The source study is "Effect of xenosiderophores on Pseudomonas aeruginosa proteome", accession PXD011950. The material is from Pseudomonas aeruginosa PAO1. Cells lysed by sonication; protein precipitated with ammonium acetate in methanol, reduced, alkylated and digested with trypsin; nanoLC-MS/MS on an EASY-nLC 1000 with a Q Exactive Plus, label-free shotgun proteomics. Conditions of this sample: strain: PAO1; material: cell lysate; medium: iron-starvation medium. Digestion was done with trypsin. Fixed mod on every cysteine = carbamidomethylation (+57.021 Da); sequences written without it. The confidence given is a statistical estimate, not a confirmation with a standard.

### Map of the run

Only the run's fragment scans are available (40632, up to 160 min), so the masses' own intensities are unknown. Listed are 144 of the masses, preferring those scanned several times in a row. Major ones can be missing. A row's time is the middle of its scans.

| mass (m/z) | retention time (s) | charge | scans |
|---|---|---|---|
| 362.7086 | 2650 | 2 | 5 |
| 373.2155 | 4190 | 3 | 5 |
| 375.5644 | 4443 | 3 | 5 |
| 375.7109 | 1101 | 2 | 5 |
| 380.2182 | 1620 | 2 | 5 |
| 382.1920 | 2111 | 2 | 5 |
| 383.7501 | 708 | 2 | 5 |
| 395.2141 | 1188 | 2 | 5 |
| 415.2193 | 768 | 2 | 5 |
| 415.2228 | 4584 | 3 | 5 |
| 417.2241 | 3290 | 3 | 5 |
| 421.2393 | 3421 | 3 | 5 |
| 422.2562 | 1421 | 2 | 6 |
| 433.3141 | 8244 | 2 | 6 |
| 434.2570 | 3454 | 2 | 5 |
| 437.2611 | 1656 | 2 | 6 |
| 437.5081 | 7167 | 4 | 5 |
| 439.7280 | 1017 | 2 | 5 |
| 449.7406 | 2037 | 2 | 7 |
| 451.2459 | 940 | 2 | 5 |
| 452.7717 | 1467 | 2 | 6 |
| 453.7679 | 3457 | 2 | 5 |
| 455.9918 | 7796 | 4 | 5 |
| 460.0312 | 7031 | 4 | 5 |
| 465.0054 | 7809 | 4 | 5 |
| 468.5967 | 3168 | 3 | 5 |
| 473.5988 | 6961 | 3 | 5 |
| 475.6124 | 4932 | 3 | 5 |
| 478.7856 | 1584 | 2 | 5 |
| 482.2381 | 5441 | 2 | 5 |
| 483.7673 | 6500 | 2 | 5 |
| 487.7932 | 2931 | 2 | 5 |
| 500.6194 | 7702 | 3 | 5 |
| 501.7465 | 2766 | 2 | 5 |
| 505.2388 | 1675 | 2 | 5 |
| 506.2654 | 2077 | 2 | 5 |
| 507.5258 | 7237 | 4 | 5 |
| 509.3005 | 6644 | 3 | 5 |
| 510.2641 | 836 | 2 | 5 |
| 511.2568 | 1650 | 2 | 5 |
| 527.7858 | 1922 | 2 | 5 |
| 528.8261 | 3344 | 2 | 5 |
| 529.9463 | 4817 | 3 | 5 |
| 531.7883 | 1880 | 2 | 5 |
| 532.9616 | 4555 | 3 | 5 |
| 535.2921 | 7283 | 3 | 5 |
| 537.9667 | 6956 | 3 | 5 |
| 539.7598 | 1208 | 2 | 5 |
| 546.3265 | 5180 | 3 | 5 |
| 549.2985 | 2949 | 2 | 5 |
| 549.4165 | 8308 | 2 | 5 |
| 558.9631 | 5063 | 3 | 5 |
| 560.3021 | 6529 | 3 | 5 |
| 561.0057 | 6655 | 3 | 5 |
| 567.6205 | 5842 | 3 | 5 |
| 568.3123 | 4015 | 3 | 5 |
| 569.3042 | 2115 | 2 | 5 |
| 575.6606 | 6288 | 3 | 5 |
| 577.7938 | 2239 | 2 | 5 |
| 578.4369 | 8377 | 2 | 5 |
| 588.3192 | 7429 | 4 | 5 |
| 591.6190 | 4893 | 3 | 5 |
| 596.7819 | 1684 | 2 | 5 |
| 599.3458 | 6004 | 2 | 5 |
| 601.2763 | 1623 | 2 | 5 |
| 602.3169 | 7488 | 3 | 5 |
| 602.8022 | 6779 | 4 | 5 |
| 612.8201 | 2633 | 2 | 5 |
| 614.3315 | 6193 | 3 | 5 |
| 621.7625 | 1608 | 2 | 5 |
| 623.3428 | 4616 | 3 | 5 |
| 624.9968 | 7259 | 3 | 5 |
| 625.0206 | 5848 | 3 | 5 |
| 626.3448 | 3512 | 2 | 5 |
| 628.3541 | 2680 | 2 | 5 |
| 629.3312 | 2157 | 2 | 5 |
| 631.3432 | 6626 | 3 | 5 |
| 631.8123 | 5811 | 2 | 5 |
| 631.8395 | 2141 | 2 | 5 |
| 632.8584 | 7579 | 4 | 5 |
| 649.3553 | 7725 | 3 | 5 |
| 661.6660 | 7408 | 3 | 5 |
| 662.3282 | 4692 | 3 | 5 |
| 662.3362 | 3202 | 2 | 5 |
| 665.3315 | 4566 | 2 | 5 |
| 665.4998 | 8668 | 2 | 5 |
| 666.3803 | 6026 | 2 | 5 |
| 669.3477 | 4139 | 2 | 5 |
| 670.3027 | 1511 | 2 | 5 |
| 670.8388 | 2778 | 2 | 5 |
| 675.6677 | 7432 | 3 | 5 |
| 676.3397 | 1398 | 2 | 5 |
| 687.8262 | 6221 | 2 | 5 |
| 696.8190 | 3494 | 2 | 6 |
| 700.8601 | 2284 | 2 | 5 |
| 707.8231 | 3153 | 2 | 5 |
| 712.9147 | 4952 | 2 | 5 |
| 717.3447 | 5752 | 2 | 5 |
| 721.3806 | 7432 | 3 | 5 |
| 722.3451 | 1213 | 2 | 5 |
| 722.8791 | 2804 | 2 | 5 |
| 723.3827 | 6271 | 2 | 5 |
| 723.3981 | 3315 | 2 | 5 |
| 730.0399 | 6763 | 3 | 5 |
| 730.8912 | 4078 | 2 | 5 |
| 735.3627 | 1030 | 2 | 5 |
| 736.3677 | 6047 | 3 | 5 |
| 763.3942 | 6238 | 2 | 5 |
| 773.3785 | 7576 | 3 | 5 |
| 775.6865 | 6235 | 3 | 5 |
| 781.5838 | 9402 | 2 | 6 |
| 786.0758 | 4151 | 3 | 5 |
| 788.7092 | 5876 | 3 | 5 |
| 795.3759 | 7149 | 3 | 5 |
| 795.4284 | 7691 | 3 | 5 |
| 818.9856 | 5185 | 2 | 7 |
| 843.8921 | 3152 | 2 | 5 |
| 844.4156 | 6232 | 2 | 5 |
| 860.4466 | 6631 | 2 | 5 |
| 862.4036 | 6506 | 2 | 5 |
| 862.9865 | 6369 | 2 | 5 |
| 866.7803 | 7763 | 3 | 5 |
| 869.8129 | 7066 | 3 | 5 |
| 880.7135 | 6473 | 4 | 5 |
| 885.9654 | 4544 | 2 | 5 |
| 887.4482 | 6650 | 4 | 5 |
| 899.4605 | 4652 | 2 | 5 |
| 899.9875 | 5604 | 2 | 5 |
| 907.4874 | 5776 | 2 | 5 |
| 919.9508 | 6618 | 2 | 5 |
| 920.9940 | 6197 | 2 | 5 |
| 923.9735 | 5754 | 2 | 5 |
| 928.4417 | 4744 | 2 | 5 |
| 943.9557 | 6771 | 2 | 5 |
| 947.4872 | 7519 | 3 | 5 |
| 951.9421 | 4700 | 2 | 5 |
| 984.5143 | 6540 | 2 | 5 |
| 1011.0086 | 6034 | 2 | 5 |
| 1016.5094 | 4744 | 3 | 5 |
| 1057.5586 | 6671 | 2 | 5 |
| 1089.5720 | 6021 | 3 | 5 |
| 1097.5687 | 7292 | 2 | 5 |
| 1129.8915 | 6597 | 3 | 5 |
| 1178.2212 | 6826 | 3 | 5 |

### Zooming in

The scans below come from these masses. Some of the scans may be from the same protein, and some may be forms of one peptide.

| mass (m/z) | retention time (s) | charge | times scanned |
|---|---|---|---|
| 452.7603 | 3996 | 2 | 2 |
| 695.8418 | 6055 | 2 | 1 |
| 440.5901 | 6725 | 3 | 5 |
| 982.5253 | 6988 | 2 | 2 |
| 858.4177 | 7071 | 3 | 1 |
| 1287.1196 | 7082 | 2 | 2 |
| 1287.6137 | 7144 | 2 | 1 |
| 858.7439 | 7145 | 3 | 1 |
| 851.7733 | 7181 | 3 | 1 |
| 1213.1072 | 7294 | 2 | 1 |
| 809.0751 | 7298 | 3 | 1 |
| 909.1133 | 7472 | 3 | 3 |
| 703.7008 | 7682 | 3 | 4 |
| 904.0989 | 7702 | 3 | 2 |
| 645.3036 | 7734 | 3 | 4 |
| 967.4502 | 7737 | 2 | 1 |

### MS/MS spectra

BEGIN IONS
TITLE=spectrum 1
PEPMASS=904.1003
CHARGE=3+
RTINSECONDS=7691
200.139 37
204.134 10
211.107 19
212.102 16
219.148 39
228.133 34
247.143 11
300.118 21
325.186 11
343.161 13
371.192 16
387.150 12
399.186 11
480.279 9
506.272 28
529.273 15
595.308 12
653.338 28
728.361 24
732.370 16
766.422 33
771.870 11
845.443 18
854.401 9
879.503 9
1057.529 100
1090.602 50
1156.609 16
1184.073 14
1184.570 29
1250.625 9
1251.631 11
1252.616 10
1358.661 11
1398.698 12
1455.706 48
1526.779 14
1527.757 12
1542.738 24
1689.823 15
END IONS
Marked peaks: y9 1057.529, y13 1455.706, a2 219.148, y14 1542.738, y13++ 728.361, PSD internal 300.118, y7 845.443, y6 732.370, y10 1156.609, y9++ 529.273, y15 1689.823, SPSD internal 387.150, y5 595.308, b2 247.143, y14++ 771.870, PSDV internal 399.186, y12 1358.661, y2 204.134, y4 480.279
Proposed peptides: {"VFDDGSWTLFSPSDVPDLHDLYGK": 0.90}
Source protein: Ribonucleoside-diphosphate reductase (nrdA, Q9I4I1)
Apparently also in the isolation window: NLDPSSMSHTLGAFCPNILFPYAR, charge 3, m/z 903.44; its peaks: b2 228.133, b3 343.161, y4 506.272, y5 653.338, y6 766.422, y7 879.503, y9 1090.602, y10 1250.625

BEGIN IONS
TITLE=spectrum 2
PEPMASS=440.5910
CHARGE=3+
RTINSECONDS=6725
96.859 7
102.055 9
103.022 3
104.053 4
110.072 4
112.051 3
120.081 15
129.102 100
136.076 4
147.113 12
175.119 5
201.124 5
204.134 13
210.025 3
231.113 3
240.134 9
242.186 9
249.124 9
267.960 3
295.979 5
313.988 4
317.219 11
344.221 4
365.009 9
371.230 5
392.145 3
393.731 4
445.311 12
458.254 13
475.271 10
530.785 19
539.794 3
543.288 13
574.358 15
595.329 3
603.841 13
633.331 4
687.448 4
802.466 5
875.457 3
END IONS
Marked peaks: y1-H2O 129.102, y9-H2O++ 530.785, Imm-F 120.081, y5 574.358, y2 204.134, y10++ 603.841, y4 445.311, y1 147.113, y3 317.219, y8++ 475.271, Imm-E 102.055, b2 242.186, y7 802.466, b3 371.230, b5 633.331, y6++ 344.221, y6 687.448, y9++ 539.794, b7 875.457, EFD internal 392.145, y10-NH3++ 595.329
Proposed peptides: {"LKEFDLEKLGK": 0.99}
Source protein: Ribonucleoside-diphosphate reductase (nrdA, Q9I4I1)

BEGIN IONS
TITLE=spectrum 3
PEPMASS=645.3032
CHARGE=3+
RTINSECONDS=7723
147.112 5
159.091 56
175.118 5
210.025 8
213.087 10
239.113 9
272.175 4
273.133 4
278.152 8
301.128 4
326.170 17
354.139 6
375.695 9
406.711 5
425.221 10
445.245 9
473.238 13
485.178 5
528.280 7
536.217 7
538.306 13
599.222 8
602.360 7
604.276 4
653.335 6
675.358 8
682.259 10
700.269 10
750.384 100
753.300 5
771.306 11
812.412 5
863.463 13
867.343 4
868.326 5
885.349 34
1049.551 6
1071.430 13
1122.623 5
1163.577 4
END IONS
Marked peaks: y6 750.384, Imm-W 159.091, b8 885.349, IPD internal 326.170, y4 538.306, PDLF internal 473.238, y7 863.463, b9 1071.430, b7 771.306, b6 700.269, b6-H2O 682.259, y3 425.221, PD internal 213.087, b2 239.113, y6++ 375.695, b5 599.222, y2 278.152, b9++ 536.217, y5 653.335, y8 1049.551, b3 354.139, b4 485.178, b8-NH3 868.326, b7-H2O 753.300, y1 147.112, NW-CO internal 273.133, NW internal 301.128, PDLFM internal 604.276, b8-H2O 867.343, y9 1163.577
Proposed peptides: {"THDMNTANWIPDLFMK": 0.99}
Source protein: Ribonucleoside-diphosphate reductase (nrdA, Q9I4I1)

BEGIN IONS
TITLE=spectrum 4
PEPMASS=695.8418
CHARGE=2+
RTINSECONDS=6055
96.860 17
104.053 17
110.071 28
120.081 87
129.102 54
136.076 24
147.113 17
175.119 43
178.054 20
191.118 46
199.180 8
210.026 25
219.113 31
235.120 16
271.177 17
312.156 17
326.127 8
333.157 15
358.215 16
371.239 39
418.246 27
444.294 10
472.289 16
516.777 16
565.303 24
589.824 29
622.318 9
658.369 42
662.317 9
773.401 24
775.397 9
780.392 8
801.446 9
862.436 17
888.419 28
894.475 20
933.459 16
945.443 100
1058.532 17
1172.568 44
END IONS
Marked peaks: y8 945.443, Imm-F 120.081, a2 191.118, y11 1172.568, y1 175.119, y5 658.369, y3 371.239, b2 219.113, y7 888.419, y6 773.401, y9 1058.532, y4 472.289, b4 333.157, y12++ 622.318
Proposed peptides: {"FAGGLGN[Deamidated]DWTPVR": 0.99}
Source protein: Ribonucleoside-diphosphate reductase (nrdA, Q9I4I1)

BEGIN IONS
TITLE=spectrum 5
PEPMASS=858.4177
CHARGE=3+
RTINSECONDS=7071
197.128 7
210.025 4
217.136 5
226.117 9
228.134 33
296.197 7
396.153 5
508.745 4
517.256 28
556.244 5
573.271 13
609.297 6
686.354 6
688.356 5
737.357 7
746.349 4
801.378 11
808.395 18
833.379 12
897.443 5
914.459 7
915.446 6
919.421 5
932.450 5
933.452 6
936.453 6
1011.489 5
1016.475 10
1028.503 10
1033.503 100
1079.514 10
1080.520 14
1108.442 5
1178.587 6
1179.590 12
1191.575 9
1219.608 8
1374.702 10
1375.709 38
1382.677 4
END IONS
Marked peaks: y9 1033.503, IN internal 228.134, y9++ 517.256, y7 808.395, b5 573.271, b7 801.378, b9 1028.503, y9-NH3 1016.475, b10 1191.575, PQ internal 226.117, y11 1219.608, b8 914.459, y6 737.357, VP internal 197.128, y5 609.297, b6 686.354, y8 936.453, a2 217.136, b9-NH3 1011.489, y8-NH3 919.421, b5-NH3 556.244, b8-NH3 897.443, y12 1382.677, y9-NH3++ 508.745
Proposed peptides: {"MLDNVIDINYYSVPQAQNSNFK": 0.99}
Source protein: Ribonucleoside-diphosphate reductase (nrdA, Q9I4I1)

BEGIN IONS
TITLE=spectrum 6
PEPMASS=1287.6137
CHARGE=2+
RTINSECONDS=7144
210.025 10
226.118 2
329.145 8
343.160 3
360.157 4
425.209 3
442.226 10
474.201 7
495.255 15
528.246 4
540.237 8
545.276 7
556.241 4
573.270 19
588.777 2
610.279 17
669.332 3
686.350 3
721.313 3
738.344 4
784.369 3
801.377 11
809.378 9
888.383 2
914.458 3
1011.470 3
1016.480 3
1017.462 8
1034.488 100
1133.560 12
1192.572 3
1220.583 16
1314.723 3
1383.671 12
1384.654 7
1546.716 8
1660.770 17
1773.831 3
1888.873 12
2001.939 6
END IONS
Against scan 5, this peptide measures about 0.98 Da heavier. Recurring here: scan 5's b5, b6, b7 and b8. Shifted by that mass: that scan's y5 to 610.279, y6 to 738.344, y7 to 809.378, y9 to 1034.488, y11 to 1220.583.
Marked peaks: y9 1034.488, b5 573.270, y14 1660.770, y5 610.279, y11 1220.583, y4 495.255, y10 1133.560, y16 1888.873, y12 1383.671, b7 801.377, LDNV internal 442.226, y7 809.378, PQAQN[Deamidated] internal 540.237, y9-NH3 1017.462, DNV internal 329.145, y13 1546.716, a5 545.276, b4 474.201, y17 2001.939, b5-NH3 556.241, y6 738.344, b3 360.157, y9-H2O 1016.480, b6-NH3 669.332, y15 1773.831, b8 914.458, LDN internal 343.160, b7-NH3 784.369, y6-NH3 721.313, b9-NH3 1011.470, b6 686.350, PQ internal 226.118
Proposed peptides: {"MLDNVIDINYYSVPQAQN[Deamidated]SNFK": 0.98}
Source protein: Ribonucleoside-diphosphate reductase (nrdA, Q9I4I1)

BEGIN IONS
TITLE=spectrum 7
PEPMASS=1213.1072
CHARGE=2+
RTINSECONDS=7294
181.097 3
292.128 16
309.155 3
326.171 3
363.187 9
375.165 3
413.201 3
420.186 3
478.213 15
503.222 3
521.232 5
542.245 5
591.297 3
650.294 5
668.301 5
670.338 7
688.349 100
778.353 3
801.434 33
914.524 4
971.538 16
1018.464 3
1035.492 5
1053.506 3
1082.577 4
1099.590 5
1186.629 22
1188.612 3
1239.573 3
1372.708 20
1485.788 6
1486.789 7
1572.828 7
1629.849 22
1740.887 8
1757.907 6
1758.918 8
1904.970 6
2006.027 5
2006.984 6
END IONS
Marked peaks: y6 688.349, y7 801.434, y11 1186.629, y15 1629.849, y12 1372.708, y9 971.538, b3 292.128, y4 478.213, y3 363.187, y16-NH3 1740.887, y16 iso1 1758.918, y14 1572.828, y6-H2O 670.338, y13 iso1 1486.789, y13 1485.788, y17 1904.970, y16 1757.907, b6-H2O 650.294, y10 1099.590, PIDSE internal 542.245, b10-H2O 1035.492, b5 521.232, b6 668.301, y18 2006.027, y8 914.524, y10-NH3 1082.577, b11 1239.573, b5-H2O 503.222, b10 1053.506, PIDS internal 413.201, PID internal 326.171, b4 420.186, y5 591.297, b7-H2O 778.353
Proposed peptides: {"GAYQTFQGSLWSQGILPIDSEK": 0.99}
Source protein: Ribonucleoside-diphosphate reductase (nrdA, Q9I4I1)

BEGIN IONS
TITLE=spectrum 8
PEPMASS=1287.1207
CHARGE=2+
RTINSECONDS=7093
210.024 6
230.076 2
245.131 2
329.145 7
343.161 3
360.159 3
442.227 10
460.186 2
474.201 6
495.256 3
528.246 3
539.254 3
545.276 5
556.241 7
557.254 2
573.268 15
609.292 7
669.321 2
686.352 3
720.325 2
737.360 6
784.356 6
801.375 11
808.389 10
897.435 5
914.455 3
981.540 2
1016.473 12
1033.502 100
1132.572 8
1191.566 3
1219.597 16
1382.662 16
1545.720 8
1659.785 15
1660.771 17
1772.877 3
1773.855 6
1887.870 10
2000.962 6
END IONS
Same neutral mass as scan 5, in a different charge state and at about the same time. The peaks in common include scan 5's b8, b10, y5, y6, y7, y9, y11 and y12.
Marked peaks: y9 1033.502, y11 1219.597, y12 1382.662, b5 573.268, y14 1659.785, y9-NH3 1016.473, b7 801.375, y16 1887.870, y7 808.389, LDNV internal 442.227, y13 1545.720, y10 1132.572, DNV internal 329.145, y5 609.292, b5-NH3 556.241, b4 474.201, y17 2000.962, y6 737.360, b7-NH3 784.356, a5 545.276, b8-NH3 897.435, y4 495.256, b10 1191.566, b8 914.455, LDN internal 343.161, b6 686.352, b3 360.159, y15 1772.877, PQAQN internal 539.254, b6-NH3 669.321, DN internal 230.076, y6-NH3 720.325, b2 245.131
Proposed peptides: {"MLDNVIDINYYSVPQAQNSNFK": 0.99}
Source protein: Ribonucleoside-diphosphate reductase (nrdA, Q9I4I1)

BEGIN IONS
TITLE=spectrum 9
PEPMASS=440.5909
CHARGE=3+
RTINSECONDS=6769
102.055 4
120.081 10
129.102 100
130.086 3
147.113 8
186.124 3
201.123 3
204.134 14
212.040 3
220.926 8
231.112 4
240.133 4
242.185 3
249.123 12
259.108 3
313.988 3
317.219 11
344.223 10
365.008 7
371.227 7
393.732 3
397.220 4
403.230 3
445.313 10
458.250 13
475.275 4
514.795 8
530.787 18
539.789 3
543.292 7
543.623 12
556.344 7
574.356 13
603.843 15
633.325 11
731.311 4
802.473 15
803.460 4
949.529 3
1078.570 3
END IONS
The same precursor as scan 2. The peaks in common include that scan's y3, y4, y5, y6++, y7, y8++, y9++ and y10++.
Marked peaks: y1-H2O 129.102, y9-H2O++ 530.787, y7 802.473, y10++ 603.843, y2 204.134, y5 574.356, y3 317.219, b5 633.325, y4 445.313, y6++ 344.223, Imm-F 120.081, y1 147.113, y5-H2O 556.344, b3 371.227, Imm-E 102.055, y8++ 475.275, y9++ 539.789, y9 1078.570, y8 949.529, y2-H2O 186.124, y1-NH3 130.086, b2 242.185
Proposed peptides: {"LKEFDLEKLGK": 0.99}
Source protein: Ribonucleoside-diphosphate reductase (nrdA, Q9I4I1)

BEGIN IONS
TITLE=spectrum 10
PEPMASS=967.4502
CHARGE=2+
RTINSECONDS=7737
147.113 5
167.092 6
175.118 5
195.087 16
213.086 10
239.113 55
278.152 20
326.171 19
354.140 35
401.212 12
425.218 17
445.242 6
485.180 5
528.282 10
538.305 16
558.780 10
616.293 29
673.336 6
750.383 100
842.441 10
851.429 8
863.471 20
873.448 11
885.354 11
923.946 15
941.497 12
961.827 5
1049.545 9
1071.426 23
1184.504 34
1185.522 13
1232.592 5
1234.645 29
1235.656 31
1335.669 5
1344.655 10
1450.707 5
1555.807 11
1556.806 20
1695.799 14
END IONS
Same neutral mass as scan 3, in a different charge state and at about the same time. The peaks in common include that scan's b9, y1, y2, y3, y4, y6, y7 and y8.
Marked peaks: y6 750.383, b2 239.113, b3 354.140, b10 1184.504, b9 1071.426, y7 863.471, y2 278.152, IPD internal 326.171, y3 425.218, y4 538.305, y14 1695.799, b8 885.354, PD internal 213.086, y8 1049.545, y1 147.113, y11 1335.669, b4 485.180
Proposed peptides: {"THDMNTANWIPDLFMK": 0.99}
Source protein: Ribonucleoside-diphosphate reductase (nrdA, Q9I4I1)

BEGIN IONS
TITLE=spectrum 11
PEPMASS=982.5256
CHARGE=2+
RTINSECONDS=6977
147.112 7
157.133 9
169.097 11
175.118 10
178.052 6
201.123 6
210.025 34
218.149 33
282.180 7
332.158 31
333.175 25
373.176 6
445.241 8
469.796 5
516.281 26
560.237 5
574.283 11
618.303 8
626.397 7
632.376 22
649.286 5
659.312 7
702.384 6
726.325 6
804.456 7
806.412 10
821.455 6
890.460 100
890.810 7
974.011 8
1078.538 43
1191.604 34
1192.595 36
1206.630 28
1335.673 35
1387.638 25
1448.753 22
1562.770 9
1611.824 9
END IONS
Marked peaks: y16++ 890.460, y10 1078.538, y12 1335.673, y2 218.149, PAY internal 332.158, y11 1206.630, b5 516.281, y3 333.175, y13 1448.753, PA internal 169.097, PAYIE internal 574.283, y14++ 806.412, y14 1611.824, a2 157.133, parent-NH3++ 974.011, LPAY internal 445.241, y1 147.112, b3 282.180, y2-NH3 201.123
Proposed peptides: {"ALPAYIEKGAEFELVDAK": 0.99}
Source protein: Ribonucleoside-diphosphate reductase (nrdA, Q9I4I1)

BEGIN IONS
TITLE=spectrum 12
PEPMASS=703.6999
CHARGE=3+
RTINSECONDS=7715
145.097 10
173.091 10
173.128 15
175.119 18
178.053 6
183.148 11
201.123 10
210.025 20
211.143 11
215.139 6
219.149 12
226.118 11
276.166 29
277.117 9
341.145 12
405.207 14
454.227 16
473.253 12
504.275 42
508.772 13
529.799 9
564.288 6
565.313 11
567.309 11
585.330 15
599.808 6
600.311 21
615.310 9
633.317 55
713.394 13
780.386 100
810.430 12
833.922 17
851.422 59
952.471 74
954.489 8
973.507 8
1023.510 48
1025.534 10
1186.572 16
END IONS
Marked peaks: y6 780.386, y8 952.471, y7 851.422, y5 633.317, y9 1023.510, y4 504.275, y2 276.166, y1 175.119, b4 454.227, y10 1186.572, y3 405.207, PQD internal 341.145, b7 810.430, PQ internal 226.118, a2 183.148, b5 567.309, b2 211.143, AT internal 173.091, AT-CO internal 145.097, y5-H2O 615.310, FE internal 277.117
Proposed peptides: {"IPQDLKDLYATAFEVETR": 0.99}
Source protein: Ribonucleoside-diphosphate reductase (nrdA, Q9I4I1)

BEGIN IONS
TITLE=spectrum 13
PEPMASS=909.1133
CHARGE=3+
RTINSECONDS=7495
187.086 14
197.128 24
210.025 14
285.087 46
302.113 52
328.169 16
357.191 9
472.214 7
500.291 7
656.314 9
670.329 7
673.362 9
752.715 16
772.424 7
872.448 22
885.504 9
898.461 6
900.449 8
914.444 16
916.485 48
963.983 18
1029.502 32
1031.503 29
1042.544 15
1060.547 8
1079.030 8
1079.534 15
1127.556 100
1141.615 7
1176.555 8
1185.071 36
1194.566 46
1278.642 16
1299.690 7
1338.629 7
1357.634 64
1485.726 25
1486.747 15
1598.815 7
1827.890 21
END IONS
Marked peaks: y19++ 1127.556, y11 1357.634, WD internal 302.113, y8 916.485, y10 1194.566, y20++ 1185.071, y17++ 1029.502, y9 1031.503, y12 1485.726, PV internal 197.128, y15 1827.890, y16++ 963.983, PVM internal 328.169, y15++ 914.444, y18++ iso1 1079.534, y5 673.362, b3 357.191, y18++ 1079.030, y10-H2O 1176.555, y6 772.424, b4 472.214, y11-H2O++ 670.329, y13 1598.815, b8 898.461
Proposed peptides: {"GLWDPVMVNDLKYYDGSVQQIER": 0.99}
Source protein: Ribonucleoside-diphosphate reductase (nrdA, Q9I4I1)

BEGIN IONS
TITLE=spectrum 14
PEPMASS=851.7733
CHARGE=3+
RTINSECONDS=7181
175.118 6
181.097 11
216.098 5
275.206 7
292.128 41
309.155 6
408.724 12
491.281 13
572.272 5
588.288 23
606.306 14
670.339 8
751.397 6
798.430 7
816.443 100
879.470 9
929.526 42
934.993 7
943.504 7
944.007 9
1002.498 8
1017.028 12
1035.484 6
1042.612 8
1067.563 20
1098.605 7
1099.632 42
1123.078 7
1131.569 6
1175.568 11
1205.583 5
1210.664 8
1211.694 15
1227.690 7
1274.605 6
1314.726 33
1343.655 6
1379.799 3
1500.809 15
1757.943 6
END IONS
Relative to scan 7, the neutral mass is about 128.10 Da heavier. Shared peaks include scan 7's b3. Shifted by that mass: scan 7's y3 to 491.281 (y4 here), y4 to 606.306 (y5 here), y6 to 816.443 (y7 here), y7 to 929.526 (y8 here), y8 to 1042.612 (y9 here).
Marked peaks: y7 816.443, y8 929.526, y10 1099.632, b3 292.128, y12 1314.726, y19++ 1067.563, y13 1500.809, y5 606.306, y4 491.281, y18++ 1017.028, y7++ 408.724, y16++ 879.470, y17++ iso1 944.007, y9 1042.612, PIDSEK internal 670.339, y11-NH3 1210.664, y11 1227.690, y2 275.206, y17-NH3++ 934.993, y17++ 943.504, y7-H2O 798.430, y20-NH3++ 1123.078, b10-H2O 1035.484, y16 1757.943, SQ internal 216.098
Proposed peptides: {"GAYQTFQGSLWSQGILPIDSEKK": 0.99}
Source protein: Ribonucleoside-diphosphate reductase (nrdA, Q9I4I1)

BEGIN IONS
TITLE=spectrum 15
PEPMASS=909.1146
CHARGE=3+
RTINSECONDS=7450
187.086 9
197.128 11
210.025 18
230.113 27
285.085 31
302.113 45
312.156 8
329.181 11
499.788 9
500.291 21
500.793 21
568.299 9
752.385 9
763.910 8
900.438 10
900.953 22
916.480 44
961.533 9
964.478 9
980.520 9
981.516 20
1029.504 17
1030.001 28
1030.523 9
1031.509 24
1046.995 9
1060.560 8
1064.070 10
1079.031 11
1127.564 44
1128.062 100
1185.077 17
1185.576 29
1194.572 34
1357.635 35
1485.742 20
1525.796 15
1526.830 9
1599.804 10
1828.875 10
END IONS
The same precursor as scan 13. Shared peaks include scan 13's y9, y10, y11, y12, y17++, y18++, y19++ and y20++.
Marked peaks: y19++ iso1 1128.062, y19++ 1127.564, y8 916.480, y11 1357.635, y10 1194.572, y20++ iso1 1185.576, y17++ iso1 1030.001, y9 1031.509, y12 1485.742, y17++ 1029.504, y20++ 1185.077, y18++ 1079.031, DPV internal 312.156
Proposed peptides: {"GLWDPVMVNDLKYYDGSVQQIER": 0.90}
Source protein: Ribonucleoside-diphosphate reductase (nrdA, Q9I4I1)

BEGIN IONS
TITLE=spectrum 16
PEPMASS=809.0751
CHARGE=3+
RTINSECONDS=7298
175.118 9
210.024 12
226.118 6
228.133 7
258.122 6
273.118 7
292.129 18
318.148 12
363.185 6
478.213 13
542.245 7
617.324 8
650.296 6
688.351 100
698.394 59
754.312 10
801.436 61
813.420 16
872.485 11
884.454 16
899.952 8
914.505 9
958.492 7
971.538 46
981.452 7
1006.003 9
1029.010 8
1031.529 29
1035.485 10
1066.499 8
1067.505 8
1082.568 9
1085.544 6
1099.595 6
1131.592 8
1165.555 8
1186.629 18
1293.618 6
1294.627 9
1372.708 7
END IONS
Same neutral mass as scan 7, in a different charge state and at about the same time. Shared peaks include scan 7's y3, y4, y6, y7, y9, y10, y11 and y12.
Marked peaks: y6 688.351, y7 801.436, y9 971.538, y11 1186.629, b3 292.129, y4 478.213, b10-H2O 1035.485, y10-NH3 1082.568, y12 1372.708, PIDSE internal 542.245, QGS internal 273.118, b6-H2O 650.296, y10 1099.595, y3 363.185
Proposed peptides: {"GAYQTFQGSLWSQGILPIDSEK": 0.90}
Source protein: Ribonucleoside-diphosphate reductase (nrdA, Q9I4I1)

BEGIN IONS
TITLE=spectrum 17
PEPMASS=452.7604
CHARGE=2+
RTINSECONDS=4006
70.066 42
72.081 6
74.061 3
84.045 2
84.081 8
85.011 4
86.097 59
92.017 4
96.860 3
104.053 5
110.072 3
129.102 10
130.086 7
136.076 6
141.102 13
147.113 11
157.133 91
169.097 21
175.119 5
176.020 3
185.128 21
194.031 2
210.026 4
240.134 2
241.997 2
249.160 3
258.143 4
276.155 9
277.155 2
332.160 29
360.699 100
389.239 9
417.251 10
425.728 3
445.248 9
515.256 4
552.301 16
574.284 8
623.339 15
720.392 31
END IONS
Compared with scan 11, this peptide measures about 1059.53 Da lighter. The peaks in common include that scan's y1. Moved by the same mass, divided by the ion's charge: that scan's y14 to 552.301 (y4 here), y16++ to 360.699 (y6++ here).
Marked peaks: y6++ 360.699, a2 157.133, Imm-L/I 86.097, Imm-P 70.066, y6 720.392, PAY internal 332.160, b2 185.128, PA internal 169.097, y4 552.301, y5 623.339, PA-CO internal 141.102, y1 147.113, y1-H2O 129.102, y2 276.155, LPAY internal 445.248, y3 389.239, Imm-K-NH3 84.081, PAYIE internal 574.284, y1-NH3 130.086, Imm-Y 136.076, y2-H2O 258.143, YI-CO internal 249.160, Imm-E-H2O 84.045, YI internal 277.155
Proposed peptides: {"ALPAYIEK": 0.99}
Source protein: Ribonucleoside-diphosphate reductase (nrdA, Q9I4I1)

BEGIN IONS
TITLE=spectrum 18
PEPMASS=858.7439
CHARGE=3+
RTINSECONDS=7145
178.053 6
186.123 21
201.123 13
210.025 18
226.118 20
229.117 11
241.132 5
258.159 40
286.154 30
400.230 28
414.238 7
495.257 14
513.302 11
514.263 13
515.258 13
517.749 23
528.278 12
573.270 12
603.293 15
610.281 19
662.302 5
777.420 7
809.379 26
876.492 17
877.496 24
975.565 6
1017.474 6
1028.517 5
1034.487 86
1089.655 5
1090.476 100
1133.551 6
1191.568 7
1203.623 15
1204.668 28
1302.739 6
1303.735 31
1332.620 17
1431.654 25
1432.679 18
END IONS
The same neutral mass as scan 6, in a different charge state and at about the same time. Shared peaks include scan 6's b5, y4, y5, y7, y9 and y10.
Marked peaks: y9 1034.487, y7 809.379, y9++ 517.749, y5 610.281, y4 495.257, b5 573.270, b10 1191.568, y9-NH3 1017.474, y10 1133.551, b9 1028.517
Proposed peptides: {"MLDNVIDINYYSVPQAQN[Deamidated]SNFK": 0.90}
Source protein: Ribonucleoside-diphosphate reductase (nrdA, Q9I4I1)

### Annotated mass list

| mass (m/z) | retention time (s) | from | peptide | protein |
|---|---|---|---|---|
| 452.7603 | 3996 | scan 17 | ALPAYIEK | nrdA |
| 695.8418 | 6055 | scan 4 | FAGGLGN[Deamidated]DWTPVR | nrdA |
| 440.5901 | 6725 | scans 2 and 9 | LKEFDLEKLGK | nrdA |
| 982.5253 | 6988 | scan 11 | ALPAYIEKGAEFELVDAK | nrdA |
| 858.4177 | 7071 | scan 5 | MLDNVIDINYYSVPQAQNSNFK | nrdA |
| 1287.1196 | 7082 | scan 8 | MLDNVIDINYYSVPQAQNSNFK | nrdA |
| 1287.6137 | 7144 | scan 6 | MLDNVIDINYYSVPQAQN[Deamidated]SNFK | nrdA |
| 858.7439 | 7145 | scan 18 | MLDNVIDINYYSVPQAQN[Deamidated]SNFK | nrdA |
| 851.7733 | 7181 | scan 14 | GAYQTFQGSLWSQGILPIDSEKK | nrdA |
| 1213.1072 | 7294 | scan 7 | GAYQTFQGSLWSQGILPIDSEK | nrdA |
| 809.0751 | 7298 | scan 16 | GAYQTFQGSLWSQGILPIDSEK | nrdA |
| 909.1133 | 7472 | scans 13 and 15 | GLWDPVMVNDLKYYDGSVQQIER | nrdA |
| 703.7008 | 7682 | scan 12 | IPQDLKDLYATAFEVETR | nrdA |
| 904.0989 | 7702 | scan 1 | VFDDGSWTLFSPSDVPDLHDLYGK | nrdA |
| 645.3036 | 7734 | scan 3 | THDMNTANWIPDLFMK | nrdA |
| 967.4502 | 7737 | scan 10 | THDMNTANWIPDLFMK | nrdA |

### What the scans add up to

- Scans 1, 2, 3, 4, 5, 6, 7, 8, 9, 10, 11, 12, 13, 14, 15, 16, 17 and 18: 11 peptides of Ribonucleoside-diphosphate reductase (nrdA, Q9I4I1). These scans cover residues 257-285, 398-410, 478-493, 495-518, 633-654, 708-730 and 817-857 of its 963 residues.